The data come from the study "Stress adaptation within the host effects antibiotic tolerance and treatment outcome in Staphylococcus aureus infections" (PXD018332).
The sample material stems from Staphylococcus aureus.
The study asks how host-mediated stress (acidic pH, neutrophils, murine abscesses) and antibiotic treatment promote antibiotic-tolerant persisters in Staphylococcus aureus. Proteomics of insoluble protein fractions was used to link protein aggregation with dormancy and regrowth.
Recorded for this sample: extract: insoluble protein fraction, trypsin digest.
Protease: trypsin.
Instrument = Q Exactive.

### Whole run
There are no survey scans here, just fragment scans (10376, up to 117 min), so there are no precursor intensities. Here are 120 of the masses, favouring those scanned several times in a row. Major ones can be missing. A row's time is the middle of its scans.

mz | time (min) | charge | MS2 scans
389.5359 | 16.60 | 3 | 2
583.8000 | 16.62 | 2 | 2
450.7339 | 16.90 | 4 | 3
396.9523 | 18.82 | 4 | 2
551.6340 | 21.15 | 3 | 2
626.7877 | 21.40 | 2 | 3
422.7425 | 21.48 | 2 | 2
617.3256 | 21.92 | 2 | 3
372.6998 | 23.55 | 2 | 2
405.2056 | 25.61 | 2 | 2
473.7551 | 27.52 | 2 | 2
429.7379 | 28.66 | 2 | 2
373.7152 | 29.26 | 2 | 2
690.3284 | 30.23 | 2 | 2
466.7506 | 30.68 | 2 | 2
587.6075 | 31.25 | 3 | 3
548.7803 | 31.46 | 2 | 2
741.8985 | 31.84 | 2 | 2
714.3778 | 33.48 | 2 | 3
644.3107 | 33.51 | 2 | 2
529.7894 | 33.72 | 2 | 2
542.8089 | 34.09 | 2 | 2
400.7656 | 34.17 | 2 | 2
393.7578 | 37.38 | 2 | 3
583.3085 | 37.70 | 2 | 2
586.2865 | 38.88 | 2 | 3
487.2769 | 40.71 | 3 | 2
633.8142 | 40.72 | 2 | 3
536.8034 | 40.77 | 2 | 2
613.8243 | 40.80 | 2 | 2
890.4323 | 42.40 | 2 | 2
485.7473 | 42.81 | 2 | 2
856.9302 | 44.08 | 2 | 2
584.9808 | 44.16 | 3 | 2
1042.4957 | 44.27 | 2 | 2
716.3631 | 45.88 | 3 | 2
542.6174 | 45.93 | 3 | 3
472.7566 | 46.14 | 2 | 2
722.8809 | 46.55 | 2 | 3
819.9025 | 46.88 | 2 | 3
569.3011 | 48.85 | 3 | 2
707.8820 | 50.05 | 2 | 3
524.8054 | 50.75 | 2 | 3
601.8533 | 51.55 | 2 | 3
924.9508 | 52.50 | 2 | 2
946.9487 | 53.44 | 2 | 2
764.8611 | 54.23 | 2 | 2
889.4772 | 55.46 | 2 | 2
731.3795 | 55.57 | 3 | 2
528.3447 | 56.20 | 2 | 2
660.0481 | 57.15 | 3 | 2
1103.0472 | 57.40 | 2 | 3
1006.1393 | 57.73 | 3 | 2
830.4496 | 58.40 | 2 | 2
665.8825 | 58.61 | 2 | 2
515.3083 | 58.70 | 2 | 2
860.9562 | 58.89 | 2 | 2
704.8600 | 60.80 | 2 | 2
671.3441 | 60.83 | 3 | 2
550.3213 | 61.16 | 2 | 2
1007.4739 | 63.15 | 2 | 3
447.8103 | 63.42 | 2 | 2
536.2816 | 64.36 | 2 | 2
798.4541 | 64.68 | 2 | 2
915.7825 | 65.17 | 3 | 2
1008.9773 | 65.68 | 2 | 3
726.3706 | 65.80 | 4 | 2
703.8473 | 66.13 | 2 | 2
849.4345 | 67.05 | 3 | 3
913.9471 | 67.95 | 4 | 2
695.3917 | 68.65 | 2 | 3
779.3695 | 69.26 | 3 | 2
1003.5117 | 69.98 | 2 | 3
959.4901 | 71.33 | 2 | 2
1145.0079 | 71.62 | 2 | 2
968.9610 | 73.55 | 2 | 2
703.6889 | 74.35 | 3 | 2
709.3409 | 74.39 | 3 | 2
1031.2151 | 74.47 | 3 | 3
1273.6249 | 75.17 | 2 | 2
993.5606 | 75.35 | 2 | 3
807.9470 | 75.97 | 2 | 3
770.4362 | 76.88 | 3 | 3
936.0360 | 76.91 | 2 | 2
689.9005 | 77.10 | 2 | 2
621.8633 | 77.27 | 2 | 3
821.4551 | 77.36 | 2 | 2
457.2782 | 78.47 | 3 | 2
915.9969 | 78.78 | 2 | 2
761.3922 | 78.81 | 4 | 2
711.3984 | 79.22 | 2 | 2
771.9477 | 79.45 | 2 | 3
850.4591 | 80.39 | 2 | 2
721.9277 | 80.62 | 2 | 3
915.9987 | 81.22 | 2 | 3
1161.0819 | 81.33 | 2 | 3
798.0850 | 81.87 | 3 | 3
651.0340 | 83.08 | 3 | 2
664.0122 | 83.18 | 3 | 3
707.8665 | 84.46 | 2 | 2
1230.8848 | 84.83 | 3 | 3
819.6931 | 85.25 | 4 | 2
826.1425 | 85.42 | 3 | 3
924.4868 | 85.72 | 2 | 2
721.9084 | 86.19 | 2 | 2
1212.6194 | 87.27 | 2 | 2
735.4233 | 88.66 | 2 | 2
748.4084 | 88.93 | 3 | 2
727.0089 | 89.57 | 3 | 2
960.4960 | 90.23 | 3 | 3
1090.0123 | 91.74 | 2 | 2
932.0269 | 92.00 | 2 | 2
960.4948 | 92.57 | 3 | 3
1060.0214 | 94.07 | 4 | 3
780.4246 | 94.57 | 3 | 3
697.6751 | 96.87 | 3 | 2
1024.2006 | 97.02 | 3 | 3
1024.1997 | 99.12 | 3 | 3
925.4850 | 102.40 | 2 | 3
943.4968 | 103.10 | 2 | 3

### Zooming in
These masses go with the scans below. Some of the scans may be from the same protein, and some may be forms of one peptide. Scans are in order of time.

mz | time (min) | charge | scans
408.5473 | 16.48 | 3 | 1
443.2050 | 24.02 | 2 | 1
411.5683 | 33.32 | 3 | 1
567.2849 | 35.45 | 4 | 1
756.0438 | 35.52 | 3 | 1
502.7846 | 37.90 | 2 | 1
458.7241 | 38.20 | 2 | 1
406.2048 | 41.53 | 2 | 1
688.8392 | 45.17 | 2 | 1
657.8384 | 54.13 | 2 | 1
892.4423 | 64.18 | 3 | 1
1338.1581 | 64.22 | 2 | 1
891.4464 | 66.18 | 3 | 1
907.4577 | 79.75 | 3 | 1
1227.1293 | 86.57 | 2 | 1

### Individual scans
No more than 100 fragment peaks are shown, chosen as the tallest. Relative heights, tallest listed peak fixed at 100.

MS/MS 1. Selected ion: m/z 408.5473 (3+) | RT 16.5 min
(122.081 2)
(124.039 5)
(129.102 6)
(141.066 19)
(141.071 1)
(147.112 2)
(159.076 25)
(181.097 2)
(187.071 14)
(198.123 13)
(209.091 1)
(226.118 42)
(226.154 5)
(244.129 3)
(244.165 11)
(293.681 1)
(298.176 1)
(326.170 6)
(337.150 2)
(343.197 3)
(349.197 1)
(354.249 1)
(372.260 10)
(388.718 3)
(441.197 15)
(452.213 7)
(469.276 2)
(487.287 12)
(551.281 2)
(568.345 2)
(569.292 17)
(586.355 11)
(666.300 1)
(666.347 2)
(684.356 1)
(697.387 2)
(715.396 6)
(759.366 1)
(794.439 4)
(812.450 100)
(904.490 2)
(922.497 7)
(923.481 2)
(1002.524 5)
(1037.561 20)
Top candidate: GEPQPEVDKPK
Est. probability: 99%
Next best: nothing close
Ion assignments:
129.10 → y1-H2O
147.11 → y1
159.08 → a2
187.07 → b2
198.12 → int(PQ-CO)
226.12 → int(PQ)
226.15 → y2-H2O
244.13 → int(DK)
244.17 → y2
293.68 → y5++
326.17 → int(PEV)
343.20 → int(VDK)
349.20 → y6-H2O++
354.25 → y3-H2O
372.26 → y3
441.20 → int(PEVD)
452.21 → int(EPQP)
469.28 → y4-H2O
487.29 → y4
551.28 → int(PQPEV)
568.35 → y5-H2O
569.29 → int(PEVDK)
586.36 → y5
666.35 → int(PEVDKP)
697.39 → y6-H2O
715.40 → y6
794.44 → y7-H2O
812.45 → y7
922.50 → y8-H2O
923.48 → y8-NH3
1037.56 → y9

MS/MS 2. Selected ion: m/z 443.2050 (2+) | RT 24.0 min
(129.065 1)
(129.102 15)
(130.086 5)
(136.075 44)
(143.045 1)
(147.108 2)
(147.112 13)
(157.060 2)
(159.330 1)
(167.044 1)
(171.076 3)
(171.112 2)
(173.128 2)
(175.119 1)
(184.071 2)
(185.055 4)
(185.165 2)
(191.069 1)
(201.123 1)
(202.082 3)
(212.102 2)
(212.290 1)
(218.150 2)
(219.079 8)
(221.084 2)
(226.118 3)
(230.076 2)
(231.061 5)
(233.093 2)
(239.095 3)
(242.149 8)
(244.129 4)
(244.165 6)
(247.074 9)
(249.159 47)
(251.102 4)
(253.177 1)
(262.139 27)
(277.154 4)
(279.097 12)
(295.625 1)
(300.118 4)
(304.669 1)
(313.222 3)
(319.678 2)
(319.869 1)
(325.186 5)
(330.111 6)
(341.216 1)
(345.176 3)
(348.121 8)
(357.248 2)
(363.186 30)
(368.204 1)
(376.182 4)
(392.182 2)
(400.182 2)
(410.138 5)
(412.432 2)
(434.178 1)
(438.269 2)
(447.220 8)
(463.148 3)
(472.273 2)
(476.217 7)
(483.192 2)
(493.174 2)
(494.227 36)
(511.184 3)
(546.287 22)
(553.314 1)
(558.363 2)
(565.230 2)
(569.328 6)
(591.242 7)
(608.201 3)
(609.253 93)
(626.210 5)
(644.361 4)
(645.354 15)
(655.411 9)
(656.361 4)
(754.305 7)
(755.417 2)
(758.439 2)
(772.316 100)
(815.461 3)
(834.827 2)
Top candidate: IYDMTDK
Est. probability: 99%
Next best: nothing close
Ion assignments:
129.10 → y1-H2O
130.09 → y1-NH3
136.08 → immonium Y
147.11 → y1
219.08 → int(DM-CO)
233.09 → int(MT)
244.13 → y2-H2O
247.07 → int(DM)
249.16 → a2
251.10 → int(YD-CO)
262.14 → y2
277.15 → b2
279.10 → int(YD)
330.11 → int(DMT-H2O)
345.18 → y3-H2O
348.12 → int(DMT)
363.19 → y3
392.18 → b3
410.14 → int(YDM)
463.15 → int(DMTD)
476.22 → y4-H2O
494.23 → y4
511.18 → int(YDMT)
591.24 → y5-H2O
609.25 → y5
754.31 → y6-H2O
772.32 → y6

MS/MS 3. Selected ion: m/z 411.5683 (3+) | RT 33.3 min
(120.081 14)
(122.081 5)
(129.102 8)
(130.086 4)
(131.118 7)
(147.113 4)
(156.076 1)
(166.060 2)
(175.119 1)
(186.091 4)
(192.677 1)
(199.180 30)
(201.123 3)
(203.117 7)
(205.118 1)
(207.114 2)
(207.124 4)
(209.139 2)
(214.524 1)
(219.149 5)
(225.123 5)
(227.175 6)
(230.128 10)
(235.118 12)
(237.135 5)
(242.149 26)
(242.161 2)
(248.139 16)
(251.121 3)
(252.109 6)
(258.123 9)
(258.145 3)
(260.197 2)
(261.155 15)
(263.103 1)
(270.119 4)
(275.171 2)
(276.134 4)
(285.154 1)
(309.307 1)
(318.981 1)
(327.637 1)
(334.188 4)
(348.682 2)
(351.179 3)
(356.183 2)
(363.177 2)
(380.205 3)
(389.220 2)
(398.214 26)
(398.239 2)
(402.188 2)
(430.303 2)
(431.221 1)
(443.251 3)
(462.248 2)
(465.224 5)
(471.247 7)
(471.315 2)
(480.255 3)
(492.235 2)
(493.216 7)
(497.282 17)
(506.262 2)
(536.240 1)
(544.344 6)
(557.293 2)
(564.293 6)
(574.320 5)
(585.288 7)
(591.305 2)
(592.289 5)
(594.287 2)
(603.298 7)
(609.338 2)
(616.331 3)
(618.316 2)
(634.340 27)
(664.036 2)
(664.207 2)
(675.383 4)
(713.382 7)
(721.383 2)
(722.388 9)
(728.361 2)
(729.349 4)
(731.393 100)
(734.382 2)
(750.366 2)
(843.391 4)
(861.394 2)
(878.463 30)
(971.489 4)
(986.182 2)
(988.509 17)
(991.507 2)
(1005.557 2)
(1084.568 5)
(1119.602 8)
Top candidate: LLQFPHVHNK
Est. probability: 99%
Next best: nothing close
Ion assignments:
120.08 → immonium F
129.10 → y1-H2O
130.09 → y1-NH3
147.11 → y1
199.18 → a2
207.12 → int(PH-CO)
209.14 → int(HV-CO)
227.18 → b2
235.12 → int(PH)
237.14 → int(HV)
242.15 → int(LQ)
248.14 → int(QF-CO)
252.11 → int(HN)
261.16 → y2
276.13 → int(QF)
334.19 → int(PHV)
351.18 → int(VHN)
380.21 → y3-H2O
389.22 → int(LQF)
398.21 → y3
431.22 → y7-NH3++
471.25 → int(PHVH)
480.26 → y4-NH3
497.28 → y4
585.29 → int(PHVHN)
634.34 → y5
731.39 → y6
878.46 → y7
1119.60 → y9

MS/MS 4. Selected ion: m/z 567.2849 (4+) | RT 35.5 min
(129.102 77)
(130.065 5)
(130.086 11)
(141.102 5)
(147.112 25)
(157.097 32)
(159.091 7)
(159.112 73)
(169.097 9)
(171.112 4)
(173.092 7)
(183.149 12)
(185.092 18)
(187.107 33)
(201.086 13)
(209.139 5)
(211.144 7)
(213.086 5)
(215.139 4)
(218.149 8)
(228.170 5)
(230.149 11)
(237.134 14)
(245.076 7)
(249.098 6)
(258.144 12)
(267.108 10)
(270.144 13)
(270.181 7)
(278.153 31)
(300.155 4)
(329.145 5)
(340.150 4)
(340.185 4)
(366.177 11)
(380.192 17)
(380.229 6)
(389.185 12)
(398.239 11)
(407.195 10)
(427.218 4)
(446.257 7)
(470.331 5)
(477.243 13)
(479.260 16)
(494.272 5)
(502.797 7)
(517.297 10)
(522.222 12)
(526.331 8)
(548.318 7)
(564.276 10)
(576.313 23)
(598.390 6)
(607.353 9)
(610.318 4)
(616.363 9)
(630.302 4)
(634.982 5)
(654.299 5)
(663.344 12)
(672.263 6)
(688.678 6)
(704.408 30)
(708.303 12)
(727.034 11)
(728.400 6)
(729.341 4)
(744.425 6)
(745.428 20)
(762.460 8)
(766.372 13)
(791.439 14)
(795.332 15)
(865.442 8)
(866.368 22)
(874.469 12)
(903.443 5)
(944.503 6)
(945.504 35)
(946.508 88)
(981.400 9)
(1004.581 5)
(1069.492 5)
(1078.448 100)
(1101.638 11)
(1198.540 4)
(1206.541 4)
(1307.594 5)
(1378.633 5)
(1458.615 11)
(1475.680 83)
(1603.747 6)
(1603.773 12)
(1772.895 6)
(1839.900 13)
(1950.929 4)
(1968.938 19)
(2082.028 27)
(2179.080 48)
Top candidate: SPLEHVKPATKPDASWDEMK
Est. probability: 99%
Next best: nothing close
Ion assignments:
129.10 → y1-H2O
130.09 → y1-NH3
141.10 → int(PA-CO)
147.11 → y1
157.10 → a2
159.09 → immonium W
169.10 → int(PA)
173.09 → int(AT)
183.15 → int(PL-CO)
185.09 → b2
209.14 → int(HV-CO)
211.14 → int(PL)
213.09 → int(PD)
228.17 → int(VK)
230.15 → int(TK)
237.13 → int(HV)
245.08 → int(DE)
249.10 → int(EH-H2O)
267.11 → int(EH)
270.14 → int(PAT)
270.18 → a3
278.15 → y2
340.19 → int(PLE)
366.18 → int(EHV)
380.19 → int(LEH)
389.19 → y3-H2O
398.24 → int(KPAT)
407.20 → y3
427.22 → b4
477.24 → int(PLEH)
479.26 → int(LEHV)
494.27 → int(EHVK)
522.22 → y4
564.28 → b5
576.31 → int(PLEHV)
610.32 → int(PATKPD)
654.30 → y11++
663.34 → b6
672.26 → int(PDASWD)
704.41 → int(PLEHVK)
708.30 → y5
727.03 → y19+++
729.34 → y13-H2O++
791.44 → b7
795.33 → y6
866.37 → y7
981.40 → y8
1078.45 → y9
1206.54 → y10
1307.59 → y11
1378.63 → y12
1475.68 → y13
1603.77 → y14
1839.90 → y16
1950.93 → y17-H2O
1968.94 → y17
2082.03 → y18
2179.08 → y19

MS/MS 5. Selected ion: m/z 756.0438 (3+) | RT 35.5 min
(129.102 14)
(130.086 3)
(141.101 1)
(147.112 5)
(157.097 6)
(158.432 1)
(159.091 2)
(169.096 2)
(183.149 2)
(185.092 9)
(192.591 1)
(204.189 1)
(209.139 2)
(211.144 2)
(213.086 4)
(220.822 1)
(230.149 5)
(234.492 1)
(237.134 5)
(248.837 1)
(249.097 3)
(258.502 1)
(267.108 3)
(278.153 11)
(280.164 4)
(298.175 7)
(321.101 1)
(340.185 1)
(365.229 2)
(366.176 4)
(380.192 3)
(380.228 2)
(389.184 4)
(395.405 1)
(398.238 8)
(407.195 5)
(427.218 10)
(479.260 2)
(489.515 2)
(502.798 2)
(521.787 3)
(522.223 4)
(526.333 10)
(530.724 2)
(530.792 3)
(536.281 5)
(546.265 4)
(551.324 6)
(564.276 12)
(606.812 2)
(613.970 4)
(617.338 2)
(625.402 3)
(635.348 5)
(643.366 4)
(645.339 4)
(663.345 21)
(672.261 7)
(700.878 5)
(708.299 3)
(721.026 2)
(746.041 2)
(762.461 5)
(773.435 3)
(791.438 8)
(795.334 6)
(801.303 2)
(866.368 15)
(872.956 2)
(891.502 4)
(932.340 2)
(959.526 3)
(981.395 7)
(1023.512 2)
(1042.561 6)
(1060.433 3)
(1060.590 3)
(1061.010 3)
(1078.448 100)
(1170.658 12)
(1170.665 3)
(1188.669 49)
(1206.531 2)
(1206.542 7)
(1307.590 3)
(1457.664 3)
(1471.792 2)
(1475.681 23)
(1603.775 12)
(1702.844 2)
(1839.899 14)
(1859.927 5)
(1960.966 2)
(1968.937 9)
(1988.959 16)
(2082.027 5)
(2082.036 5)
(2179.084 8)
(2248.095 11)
Same neutral mass as scan 4, in a different charge state and at about the same time. The peaks in common include scan 4's y10, y11, y13, y14, y16, y17, y18 and y19.
Top candidate: SPLEHVKPATKPDASWDEMK
Est. probability: 99%
Next best: nothing close
Ion assignments:
129.10 → y1-H2O
130.09 → y1-NH3
141.10 → int(PA-CO)
147.11 → y1
157.10 → a2
159.09 → immonium W
169.10 → int(PA)
183.15 → int(PL-CO)
185.09 → b2
209.14 → int(HV-CO)
211.14 → int(PL)
213.09 → int(PD)
230.15 → int(TK)
237.13 → int(HV)
249.10 → int(EH-H2O)
267.11 → int(EH)
278.15 → y2
280.16 → b3-H2O
298.18 → b3
340.19 → int(PLE)
365.23 → int(HVK)
366.18 → int(EHV)
380.19 → int(LEH)
389.18 → y3-H2O
398.24 → int(KPAT)
407.20 → y3
427.22 → b4
479.26 → int(LEHV)
521.79 → b10-H2O++
522.22 → y4
530.72 → y9-H2O++
530.79 → b10++
536.28 → a5
546.27 → b5-H2O
564.28 → b5
635.35 → a6
643.37 → b12++
645.34 → b6-H2O
663.35 → b6
672.26 → int(PDASWD)
700.88 → b13++
708.30 → y5
773.44 → b7-H2O
791.44 → b7
795.33 → y6
866.37 → y7
872.96 → b16++
959.53 → b9
981.40 → y8
1042.56 → b10-H2O
1060.43 → y9-H2O
1078.45 → y9
1170.67 → b11-H2O
1188.67 → b11
1206.54 → y10
1307.59 → y11
1457.66 → y13-H2O
1471.79 → b14
1475.68 → y13
1603.78 → y14
1702.84 → y15
1839.90 → y16
1859.93 → b17
1960.97 → a18
1968.94 → y17
1988.96 → b18
2082.04 → y18
2179.08 → y19

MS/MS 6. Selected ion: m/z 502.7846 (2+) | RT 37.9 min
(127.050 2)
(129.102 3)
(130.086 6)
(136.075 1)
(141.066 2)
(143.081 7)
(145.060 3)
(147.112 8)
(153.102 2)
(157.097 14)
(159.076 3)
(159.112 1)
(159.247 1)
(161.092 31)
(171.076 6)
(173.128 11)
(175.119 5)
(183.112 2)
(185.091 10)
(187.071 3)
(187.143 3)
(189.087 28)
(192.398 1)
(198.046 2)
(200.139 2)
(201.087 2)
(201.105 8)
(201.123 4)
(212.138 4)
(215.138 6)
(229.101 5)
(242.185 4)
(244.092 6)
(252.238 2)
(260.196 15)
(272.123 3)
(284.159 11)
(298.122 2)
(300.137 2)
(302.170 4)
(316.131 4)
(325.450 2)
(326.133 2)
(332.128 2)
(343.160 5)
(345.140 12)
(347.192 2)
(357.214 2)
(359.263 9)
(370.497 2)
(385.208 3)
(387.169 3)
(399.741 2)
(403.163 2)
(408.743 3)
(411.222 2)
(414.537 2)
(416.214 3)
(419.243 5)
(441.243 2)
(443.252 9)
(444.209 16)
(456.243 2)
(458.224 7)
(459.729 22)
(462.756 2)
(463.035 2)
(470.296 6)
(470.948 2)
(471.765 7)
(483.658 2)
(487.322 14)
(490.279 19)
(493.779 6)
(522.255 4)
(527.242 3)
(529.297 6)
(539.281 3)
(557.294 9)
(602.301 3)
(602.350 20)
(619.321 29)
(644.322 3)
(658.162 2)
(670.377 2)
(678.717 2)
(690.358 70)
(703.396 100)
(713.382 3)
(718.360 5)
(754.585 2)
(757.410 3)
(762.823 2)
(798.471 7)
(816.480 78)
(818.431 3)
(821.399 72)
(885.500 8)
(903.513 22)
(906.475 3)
Top candidate: TSLTDQVLK
Est. probability: 99%
Next best: nothing close
Ion assignments:
129.10 → y1-H2O
130.09 → y1-NH3
147.11 → y1
161.09 → a2
171.08 → b2-H2O
173.13 → int(SL-CO)
183.11 → int(SL-H2O)
187.14 → int(LT-CO)
189.09 → b2
201.12 → int(SL)
215.14 → int(LT)
242.19 → y2-H2O
244.09 → int(DQ)
260.20 → y2
284.16 → b3-H2O
302.17 → b3
343.16 → int(DQV)
345.14 → int(TDQ)
359.26 → y3
385.21 → b4-H2O
399.74 → y7-H2O++
408.74 → y7++
443.25 → y8-H2O++
444.21 → int(TDQV)
456.24 → int(DQVL)
458.22 → int(LTDQ)
470.30 → y4-NH3
487.32 → y4
493.78 → parent-H2O++
602.35 → y5
703.40 → y6
798.47 → y7-H2O
816.48 → y7
885.50 → y8-H2O
903.51 → y8
Likely also present: SPMAEAIMR (2+), giving y1 175.12, b2 185.09, b3 316.13, b4 387.17, y3 419.24, y4 490.28, y5 619.32, y6 690.36, y7 821.40

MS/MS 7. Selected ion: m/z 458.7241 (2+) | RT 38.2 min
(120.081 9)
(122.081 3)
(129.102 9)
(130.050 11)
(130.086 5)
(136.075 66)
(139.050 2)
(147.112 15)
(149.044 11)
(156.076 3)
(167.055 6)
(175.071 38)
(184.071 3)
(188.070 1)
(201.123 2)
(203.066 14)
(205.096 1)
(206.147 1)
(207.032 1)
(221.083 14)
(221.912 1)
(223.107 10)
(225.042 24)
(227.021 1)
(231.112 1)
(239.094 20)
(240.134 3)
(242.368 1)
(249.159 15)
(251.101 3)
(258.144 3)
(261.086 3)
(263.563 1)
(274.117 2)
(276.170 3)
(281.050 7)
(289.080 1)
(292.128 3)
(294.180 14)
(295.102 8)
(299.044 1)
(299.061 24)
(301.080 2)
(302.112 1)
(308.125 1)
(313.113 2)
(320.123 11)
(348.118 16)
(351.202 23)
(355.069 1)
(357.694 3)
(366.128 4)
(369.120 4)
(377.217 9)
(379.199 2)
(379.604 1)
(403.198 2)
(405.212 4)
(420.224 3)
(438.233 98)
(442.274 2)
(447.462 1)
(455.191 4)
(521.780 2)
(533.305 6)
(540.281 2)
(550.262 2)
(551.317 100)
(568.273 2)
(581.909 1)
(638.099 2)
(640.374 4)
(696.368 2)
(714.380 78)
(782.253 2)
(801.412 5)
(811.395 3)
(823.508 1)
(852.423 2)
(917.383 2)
Top candidate: DSYISGFK
Est. probability: 99%
Next best: nothing close
Ion assignments:
120.08 → immonium F
129.10 → y1-H2O
130.09 → y1-NH3
136.08 → immonium Y
147.11 → y1
175.07 → a2
201.12 → int(IS)
203.07 → b2
205.10 → int(GF)
223.11 → int(SY-CO)
240.13 → int(ISG-H2O)
251.10 → int(SY)
258.14 → int(ISG)
274.12 → int(SGF-H2O)
276.17 → y2-H2O
292.13 → int(SGF)
294.18 → y2
348.12 → b3-H2O
351.20 → y3
357.69 → y6++
366.13 → b3
405.21 → int(ISGF)
420.22 → y4-H2O
438.23 → y4
533.31 → y5-H2O
551.32 → y5
696.37 → y6-H2O
714.38 → y6
801.41 → y7

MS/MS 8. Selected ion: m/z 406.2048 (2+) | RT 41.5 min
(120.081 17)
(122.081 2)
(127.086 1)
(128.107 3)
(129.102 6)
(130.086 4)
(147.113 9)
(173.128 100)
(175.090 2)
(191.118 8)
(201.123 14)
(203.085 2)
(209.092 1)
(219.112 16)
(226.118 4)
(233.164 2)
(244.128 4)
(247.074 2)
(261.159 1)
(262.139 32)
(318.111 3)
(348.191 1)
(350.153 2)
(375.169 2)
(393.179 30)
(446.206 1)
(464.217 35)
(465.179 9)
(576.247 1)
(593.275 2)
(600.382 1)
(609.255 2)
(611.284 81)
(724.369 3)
Top candidate: SLFAMDK
Est. probability: 99%
Next best: nothing close
Ion assignments:
120.08 → immonium F
129.10 → y1-H2O
130.09 → y1-NH3
147.11 → y1
173.13 → a2
175.09 → int(AM-CO)
191.12 → int(FA-CO)
201.12 → b2
203.09 → int(AM)
219.11 → int(FA)
233.16 → int(LF-CO)
244.13 → y2-H2O
247.07 → int(MD)
261.16 → int(LF)
262.14 → y2
318.11 → int(AMD)
348.19 → b3
350.15 → int(FAM)
375.17 → y3-H2O
393.18 → y3
446.21 → y4-H2O
464.22 → y4
465.18 → int(FAMD)
593.28 → y5-H2O
611.28 → y5
724.37 → y6

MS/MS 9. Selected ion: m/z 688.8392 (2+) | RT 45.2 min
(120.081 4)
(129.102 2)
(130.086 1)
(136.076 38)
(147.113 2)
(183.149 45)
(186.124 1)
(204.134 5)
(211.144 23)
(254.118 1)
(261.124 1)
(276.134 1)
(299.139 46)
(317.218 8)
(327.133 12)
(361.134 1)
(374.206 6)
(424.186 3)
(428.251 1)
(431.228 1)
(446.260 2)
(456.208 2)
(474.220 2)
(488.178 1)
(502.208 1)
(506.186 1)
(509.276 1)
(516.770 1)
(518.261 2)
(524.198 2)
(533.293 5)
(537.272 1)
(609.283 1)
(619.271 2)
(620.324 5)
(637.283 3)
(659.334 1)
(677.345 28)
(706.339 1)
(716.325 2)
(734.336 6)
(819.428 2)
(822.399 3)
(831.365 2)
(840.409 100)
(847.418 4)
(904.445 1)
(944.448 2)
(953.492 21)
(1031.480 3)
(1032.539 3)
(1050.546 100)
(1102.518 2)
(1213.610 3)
Top candidate: YYPIYGSSELGK
Est. probability: 99%
Next best: nothing close
Ion assignments:
129.10 → y1-H2O
130.09 → y1-NH3
136.08 → immonium Y
147.11 → y1
183.15 → int(PI-CO)
186.12 → y2-H2O
204.13 → y2
211.14 → int(PI)
261.12 → int(YP)
299.14 → a2
317.22 → y3
327.13 → b2
361.13 → int(GSSE)
374.21 → int(YPI)
424.19 → b3
428.25 → y4-H2O
431.23 → int(PIYG)
446.26 → y4
509.28 → a4
516.77 → y10-H2O++
518.26 → int(PIYGS)
533.29 → y5
537.27 → b4
620.32 → y6
659.33 → y7-H2O
677.35 → y7
822.40 → y8-H2O
840.41 → y8
953.49 → y9
1032.54 → y10-H2O
1050.55 → y10
1213.61 → y11

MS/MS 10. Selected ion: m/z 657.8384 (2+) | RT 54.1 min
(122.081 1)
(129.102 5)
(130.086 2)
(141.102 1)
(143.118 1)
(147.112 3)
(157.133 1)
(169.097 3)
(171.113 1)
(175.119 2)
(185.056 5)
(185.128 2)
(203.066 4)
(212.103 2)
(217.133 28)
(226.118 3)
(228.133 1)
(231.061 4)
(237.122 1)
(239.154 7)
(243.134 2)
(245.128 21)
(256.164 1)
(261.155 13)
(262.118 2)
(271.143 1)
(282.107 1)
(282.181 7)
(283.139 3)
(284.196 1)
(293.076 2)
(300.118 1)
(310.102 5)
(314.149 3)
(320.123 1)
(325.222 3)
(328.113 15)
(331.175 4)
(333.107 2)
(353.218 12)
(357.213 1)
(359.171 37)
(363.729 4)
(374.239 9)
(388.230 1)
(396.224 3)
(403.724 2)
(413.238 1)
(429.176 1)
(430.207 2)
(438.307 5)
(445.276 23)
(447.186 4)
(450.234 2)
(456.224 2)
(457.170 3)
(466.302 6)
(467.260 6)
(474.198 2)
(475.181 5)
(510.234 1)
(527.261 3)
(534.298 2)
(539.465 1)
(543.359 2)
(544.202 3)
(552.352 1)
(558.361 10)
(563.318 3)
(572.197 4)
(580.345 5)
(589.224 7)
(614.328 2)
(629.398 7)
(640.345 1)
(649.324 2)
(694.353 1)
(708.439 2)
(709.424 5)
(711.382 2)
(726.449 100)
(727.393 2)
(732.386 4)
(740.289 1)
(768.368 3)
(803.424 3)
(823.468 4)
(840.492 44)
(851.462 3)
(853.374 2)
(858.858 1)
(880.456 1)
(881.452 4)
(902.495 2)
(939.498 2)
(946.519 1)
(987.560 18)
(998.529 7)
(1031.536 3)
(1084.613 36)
Top candidate: DDPFNPAIALNK
Est. probability: 99%
Next best: nothing close
Ion assignments:
129.10 → y1-H2O
130.09 → y1-NH3
141.10 → int(PA-CO)
147.11 → y1
157.13 → int(AI-CO)
169.10 → int(PA)
185.13 → int(AI)
203.07 → a2
212.10 → int(NP)
217.13 → int(PF-CO)
228.13 → int(LN)
231.06 → b2
245.13 → int(PF)
256.16 → int(AIA)
261.16 → y2
262.12 → int(FN)
282.18 → int(PAI)
283.14 → int(NPA)
300.12 → a3
310.10 → b3-H2O
328.11 → b3
353.22 → int(PAIA)
357.21 → y3-NH3
359.17 → int(PFN)
363.73 → y7++
374.24 → y3
396.22 → int(NPAI)
430.21 → int(FNPA)
445.28 → y4
447.19 → a4
456.22 → int(PFNP)
457.17 → b4-H2O
466.30 → int(PAIAL)
474.20 → int(DPFN)
475.18 → b4
527.26 → int(PFNPA)
534.30 → y10-NH3++
558.36 → y5
572.20 → b5-NH3
580.35 → int(PAIALN)
589.22 → b5
629.40 → y6
640.35 → int(PFNPAI)
649.32 → parent-NH3++
709.42 → y7-NH3
726.45 → y7
740.29 → b7-NH3
823.47 → y8-NH3
840.49 → y8
853.37 → b8-NH3
987.56 → y9
1084.61 → y10
Likely also present: GLLEVATQQIDK (2+), giving b2 171.11, b3 284.20, b4 413.24, y6 732.39, y7 803.42, y8 902.50, y9 1031.54

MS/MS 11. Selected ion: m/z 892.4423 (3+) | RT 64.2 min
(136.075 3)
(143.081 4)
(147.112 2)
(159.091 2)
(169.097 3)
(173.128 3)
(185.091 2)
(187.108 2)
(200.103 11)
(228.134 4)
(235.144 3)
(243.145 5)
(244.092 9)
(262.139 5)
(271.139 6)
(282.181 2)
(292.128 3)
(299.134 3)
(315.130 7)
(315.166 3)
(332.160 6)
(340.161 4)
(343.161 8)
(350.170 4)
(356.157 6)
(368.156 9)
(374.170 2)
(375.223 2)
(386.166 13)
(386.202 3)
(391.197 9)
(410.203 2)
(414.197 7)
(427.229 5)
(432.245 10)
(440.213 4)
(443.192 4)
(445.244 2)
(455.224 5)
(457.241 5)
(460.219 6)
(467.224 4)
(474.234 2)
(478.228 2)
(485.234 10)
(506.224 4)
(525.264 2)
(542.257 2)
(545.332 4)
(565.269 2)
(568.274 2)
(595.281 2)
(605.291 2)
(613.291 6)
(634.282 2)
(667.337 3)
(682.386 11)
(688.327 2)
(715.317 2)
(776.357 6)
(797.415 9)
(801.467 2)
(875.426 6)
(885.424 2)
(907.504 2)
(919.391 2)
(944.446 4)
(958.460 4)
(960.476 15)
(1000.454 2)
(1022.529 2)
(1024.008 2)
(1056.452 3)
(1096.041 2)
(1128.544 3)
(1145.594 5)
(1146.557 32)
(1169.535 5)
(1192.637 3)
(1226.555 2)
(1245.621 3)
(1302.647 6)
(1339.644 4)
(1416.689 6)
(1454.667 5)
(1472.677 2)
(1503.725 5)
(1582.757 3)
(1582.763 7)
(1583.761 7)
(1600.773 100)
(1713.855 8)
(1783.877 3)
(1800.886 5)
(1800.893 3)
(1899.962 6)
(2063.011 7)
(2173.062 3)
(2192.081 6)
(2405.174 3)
Top candidate: AAGADVQYVSIPSNGVWYDHIGIDK
Est. probability: 99%
Next best: nothing close
Ion assignments:
136.08 → immonium Y
143.08 → b2
147.11 → y1
159.09 → immonium W
169.10 → int(VS-H2O)
185.09 → int(PS)
187.11 → int(VS)
200.10 → b3
228.13 → int(VQ)
243.15 → a4
244.09 → int(GAD)
262.14 → y2
271.14 → b4
292.13 → int(QY)
299.13 → int(PSN)
315.13 → int(AGAD)
332.16 → int(YVS-H2O)
343.16 → int(DVQ)
350.17 → int(YVS)
356.16 → int(PSNG)
368.16 → b5-H2O
375.22 → y3
386.17 → b5
391.20 → int(VQY)
414.20 → int(ADVQ)
432.25 → y4
455.22 → int(PSNGV)
457.24 → a6
467.22 → b6-H2O
478.23 → int(QYVS)
485.23 → b6
506.22 → int(DVQY)
545.33 → y5
565.27 → y9-NH3++
595.28 → b7-H2O
613.29 → b7
682.39 → y6
776.36 → b8
797.42 → y7
875.43 → b9
944.45 → b10-H2O
960.48 → y8
1096.04 → y19++
1128.54 → y9-H2O
1146.56 → y9
1245.62 → y10
1302.65 → y11
1416.69 → y12
1503.73 → y13
1582.76 → y14-H2O
1583.76 → y14-H2O isotope
1600.77 → y14
1713.86 → y15
1783.88 → y16-NH3
1800.89 → y16
1899.96 → y17
2063.01 → y18
2173.06 → y19-H2O
2405.17 → y21

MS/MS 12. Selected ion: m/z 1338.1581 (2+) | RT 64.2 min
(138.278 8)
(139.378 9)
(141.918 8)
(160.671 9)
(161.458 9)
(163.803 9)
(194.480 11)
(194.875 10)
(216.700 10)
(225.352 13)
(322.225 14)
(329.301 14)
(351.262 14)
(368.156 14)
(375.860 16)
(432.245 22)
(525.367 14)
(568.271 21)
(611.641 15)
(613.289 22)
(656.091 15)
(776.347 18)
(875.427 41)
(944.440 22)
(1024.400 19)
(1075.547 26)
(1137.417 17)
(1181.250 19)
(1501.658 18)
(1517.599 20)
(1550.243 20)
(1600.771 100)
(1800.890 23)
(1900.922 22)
The same neutral mass as scan 11, at another charge and at about the same time. The peaks in common include that scan's b7, b8, b9, y4, y14 and y16.
Top candidate: AAGADVQYVSIPSNGVWYDHIGIDK
Est. probability: 60%
Next best: nothing close
Ion assignments:
368.16 → b5-H2O
432.25 → y4
613.29 → b7
776.35 → b8
875.43 → b9
944.44 → b10-H2O
1075.55 → b11
1600.77 → y14
1800.89 → y16

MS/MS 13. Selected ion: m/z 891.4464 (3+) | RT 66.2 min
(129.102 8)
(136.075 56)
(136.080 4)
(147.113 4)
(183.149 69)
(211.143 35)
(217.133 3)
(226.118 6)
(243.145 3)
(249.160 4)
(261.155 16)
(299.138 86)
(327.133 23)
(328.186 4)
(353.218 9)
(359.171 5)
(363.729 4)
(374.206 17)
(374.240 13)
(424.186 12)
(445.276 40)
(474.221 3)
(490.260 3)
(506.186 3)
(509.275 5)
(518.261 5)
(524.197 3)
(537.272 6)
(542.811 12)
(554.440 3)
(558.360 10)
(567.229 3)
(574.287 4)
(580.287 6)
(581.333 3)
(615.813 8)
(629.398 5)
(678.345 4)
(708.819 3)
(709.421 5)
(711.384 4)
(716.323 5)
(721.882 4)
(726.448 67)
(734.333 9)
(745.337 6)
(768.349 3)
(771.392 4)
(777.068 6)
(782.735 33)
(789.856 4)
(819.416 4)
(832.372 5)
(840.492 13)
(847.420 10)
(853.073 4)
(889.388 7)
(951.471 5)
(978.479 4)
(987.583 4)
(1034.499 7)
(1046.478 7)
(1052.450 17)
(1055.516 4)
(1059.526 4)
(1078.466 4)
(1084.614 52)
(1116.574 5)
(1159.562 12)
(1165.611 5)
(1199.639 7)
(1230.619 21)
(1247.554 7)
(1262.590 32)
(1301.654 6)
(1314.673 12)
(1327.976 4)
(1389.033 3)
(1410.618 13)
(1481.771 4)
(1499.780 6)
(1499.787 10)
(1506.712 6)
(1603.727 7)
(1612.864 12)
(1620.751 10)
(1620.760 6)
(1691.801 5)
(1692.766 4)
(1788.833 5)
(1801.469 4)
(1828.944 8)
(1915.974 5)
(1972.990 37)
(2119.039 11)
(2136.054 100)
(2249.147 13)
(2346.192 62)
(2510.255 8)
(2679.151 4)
Compared with scan 9, this peptide measures about 1295.65 Da heavier. Recurring here: scan 9's b2, b3, b4 and y1. Moved by the same mass: that scan's y2 to 1499.79 (y14 here), y3 to 1612.86 (y15 here), y5 to 1828.94 (y17 here), y6 to 1915.97 (y18 here), y7 to 1972.99 (y19 here).
Top candidate: YYPIYGSSELGKDDPFNPAIALNK
Est. probability: 99%
Next best: nothing close
Ion assignments:
129.10 → y1-H2O
136.08 → immonium Y
147.11 → y1
183.15 → int(PI-CO)
211.14 → int(PI)
243.15 → y2-H2O
261.16 → y2
299.14 → a2
327.13 → b2
353.22 → int(PAIA)
359.17 → int(PFN)
363.73 → y7++
374.21 → int(YPI)
374.24 → y3
424.19 → b3
445.28 → y4
509.28 → a4
518.26 → int(PIYGS)
537.27 → b4
542.81 → y10++
558.36 → y5
629.40 → y6
709.42 → y7-NH3
721.88 → y13++
726.45 → y7
782.74 → y22+++
840.49 → y8
978.48 → y19-NH3++
1059.53 → y20-H2O++
1084.61 → y10
1199.64 → y11
1314.67 → y12
1481.77 → y14-H2O
1499.79 → y14
1612.86 → y15
1828.94 → y17
1915.97 → y18
1972.99 → y19
2119.04 → y20-NH3
2136.05 → y20
2249.15 → y21
2346.19 → y22
Likely also present: IVDVM(+15.99)TQENLITAPVNTTLEEAEK (3+), giving b3 328.19, b5 574.29, y9 1034.50, b9 1046.48, b10 1159.56, y11 1230.62, y12 1301.65

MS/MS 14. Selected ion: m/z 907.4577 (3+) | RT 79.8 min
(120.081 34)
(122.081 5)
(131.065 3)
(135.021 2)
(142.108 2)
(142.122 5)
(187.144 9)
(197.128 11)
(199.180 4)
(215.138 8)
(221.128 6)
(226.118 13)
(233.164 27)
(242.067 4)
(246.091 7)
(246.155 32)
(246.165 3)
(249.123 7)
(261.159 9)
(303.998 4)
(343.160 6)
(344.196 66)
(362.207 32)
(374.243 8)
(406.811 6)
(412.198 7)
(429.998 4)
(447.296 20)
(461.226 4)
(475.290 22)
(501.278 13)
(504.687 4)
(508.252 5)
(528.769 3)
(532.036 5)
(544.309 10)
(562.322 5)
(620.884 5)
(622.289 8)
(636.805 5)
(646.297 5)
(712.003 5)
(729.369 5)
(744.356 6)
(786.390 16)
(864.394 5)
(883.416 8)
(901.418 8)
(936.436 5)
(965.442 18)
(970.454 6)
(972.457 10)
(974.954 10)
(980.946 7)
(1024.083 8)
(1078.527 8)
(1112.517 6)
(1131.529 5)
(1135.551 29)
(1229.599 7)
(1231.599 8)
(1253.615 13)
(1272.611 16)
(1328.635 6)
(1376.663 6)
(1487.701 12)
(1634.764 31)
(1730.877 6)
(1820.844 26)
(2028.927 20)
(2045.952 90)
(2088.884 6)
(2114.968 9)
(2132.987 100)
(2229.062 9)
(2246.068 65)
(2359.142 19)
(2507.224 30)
Top candidate: LTFIISPQWFTNHGLTNQNFDAR
Est. probability: 99%
Next best: nothing close
Ion assignments:
120.08 → immonium F
187.14 → a2
197.13 → b2-H2O
215.14 → b2
221.13 → int(TF-CO)
226.12 → int(PQ)
233.16 → int(FI-CO)
246.16 → y2
249.12 → int(TF)
261.16 → int(FI)
344.20 → b3-H2O
362.21 → b3
374.24 → int(FII)
412.20 → int(PQW)
447.30 → a4
475.29 → b4
508.25 → y4
622.29 → y5
636.81 → y11++
744.36 → y13++
864.39 → y7
965.44 → y8
974.95 → y16++
1078.53 → y9
1135.55 → y10
1229.60 → b21-NH3++
1253.62 → y21++
1272.61 → y11
1487.70 → y13
1634.76 → y14
1820.84 → y15
2028.93 → y17-NH3
2045.95 → y17
2114.97 → y18-H2O
2132.99 → y18
2229.06 → y19-NH3
2246.07 → y19
2359.14 → y20

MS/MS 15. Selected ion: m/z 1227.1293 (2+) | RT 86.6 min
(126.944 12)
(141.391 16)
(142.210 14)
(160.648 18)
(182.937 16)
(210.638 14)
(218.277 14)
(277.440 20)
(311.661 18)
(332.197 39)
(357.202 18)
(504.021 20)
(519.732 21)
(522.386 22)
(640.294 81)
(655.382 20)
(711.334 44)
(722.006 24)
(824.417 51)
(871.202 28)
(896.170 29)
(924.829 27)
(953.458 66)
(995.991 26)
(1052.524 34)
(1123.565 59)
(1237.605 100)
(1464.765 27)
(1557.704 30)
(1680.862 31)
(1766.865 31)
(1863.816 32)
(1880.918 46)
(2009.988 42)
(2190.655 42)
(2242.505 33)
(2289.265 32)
Top candidate: AFLLGAGGSTDLINAVELASQYDK
Est. probability: 90%
Next best: nothing close
Ion assignments:
332.20 → b3
640.29 → y5
711.33 → y6
824.42 → y7
953.46 → y8
995.99 → y20-H2O++
1052.52 → y9
1123.57 → y10
1237.61 → y11
1766.87 → y16
1880.92 → y18

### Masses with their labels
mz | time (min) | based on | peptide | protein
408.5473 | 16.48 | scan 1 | GEPQPEVDKPK | dltD
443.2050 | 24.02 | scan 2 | IYDMTDK | dltD
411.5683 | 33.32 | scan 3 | LLQFPHVHNK | dltD
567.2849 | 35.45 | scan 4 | SPLEHVKPATKPDASWDEMK | dltD
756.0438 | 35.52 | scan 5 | SPLEHVKPATKPDASWDEMK | dltD
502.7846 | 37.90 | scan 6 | TSLTDQVLK | dltD
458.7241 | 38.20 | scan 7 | DSYISGFK | dltD
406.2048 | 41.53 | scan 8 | SLFAMDK | dltD
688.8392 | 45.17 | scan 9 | YYPIYGSSELGK | dltD
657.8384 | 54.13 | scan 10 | DDPFNPAIALNK | dltD
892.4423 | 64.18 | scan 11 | AAGADVQYVSIPSNGVWYDHIGIDK | dltD
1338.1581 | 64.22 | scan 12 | AAGADVQYVSIPSNGVWYDHIGIDK (uncertain) | dltD, if the peptide is right
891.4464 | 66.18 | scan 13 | YYPIYGSSELGKDDPFNPAIALNK | dltD
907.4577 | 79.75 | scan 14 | LTFIISPQWFTNHGLTNQNFDAR | dltD
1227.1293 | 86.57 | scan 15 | AFLLGAGGSTDLINAVELASQYDK | dltD

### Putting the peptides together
- Scans 1, 2, 3, 4, 5, 6, 7, 8, 9, 10, 11, 13, 14 and 15: 13 peptides of Protein DltD (dltD, A0A6G4N437). These scans cover residues 41-49, 63-86, 93-116, 122-144, 171-180, 195-202, 214-240, 298-322, 343-349 and 380-390 of its 391 residues. Scan 12 may belong here too.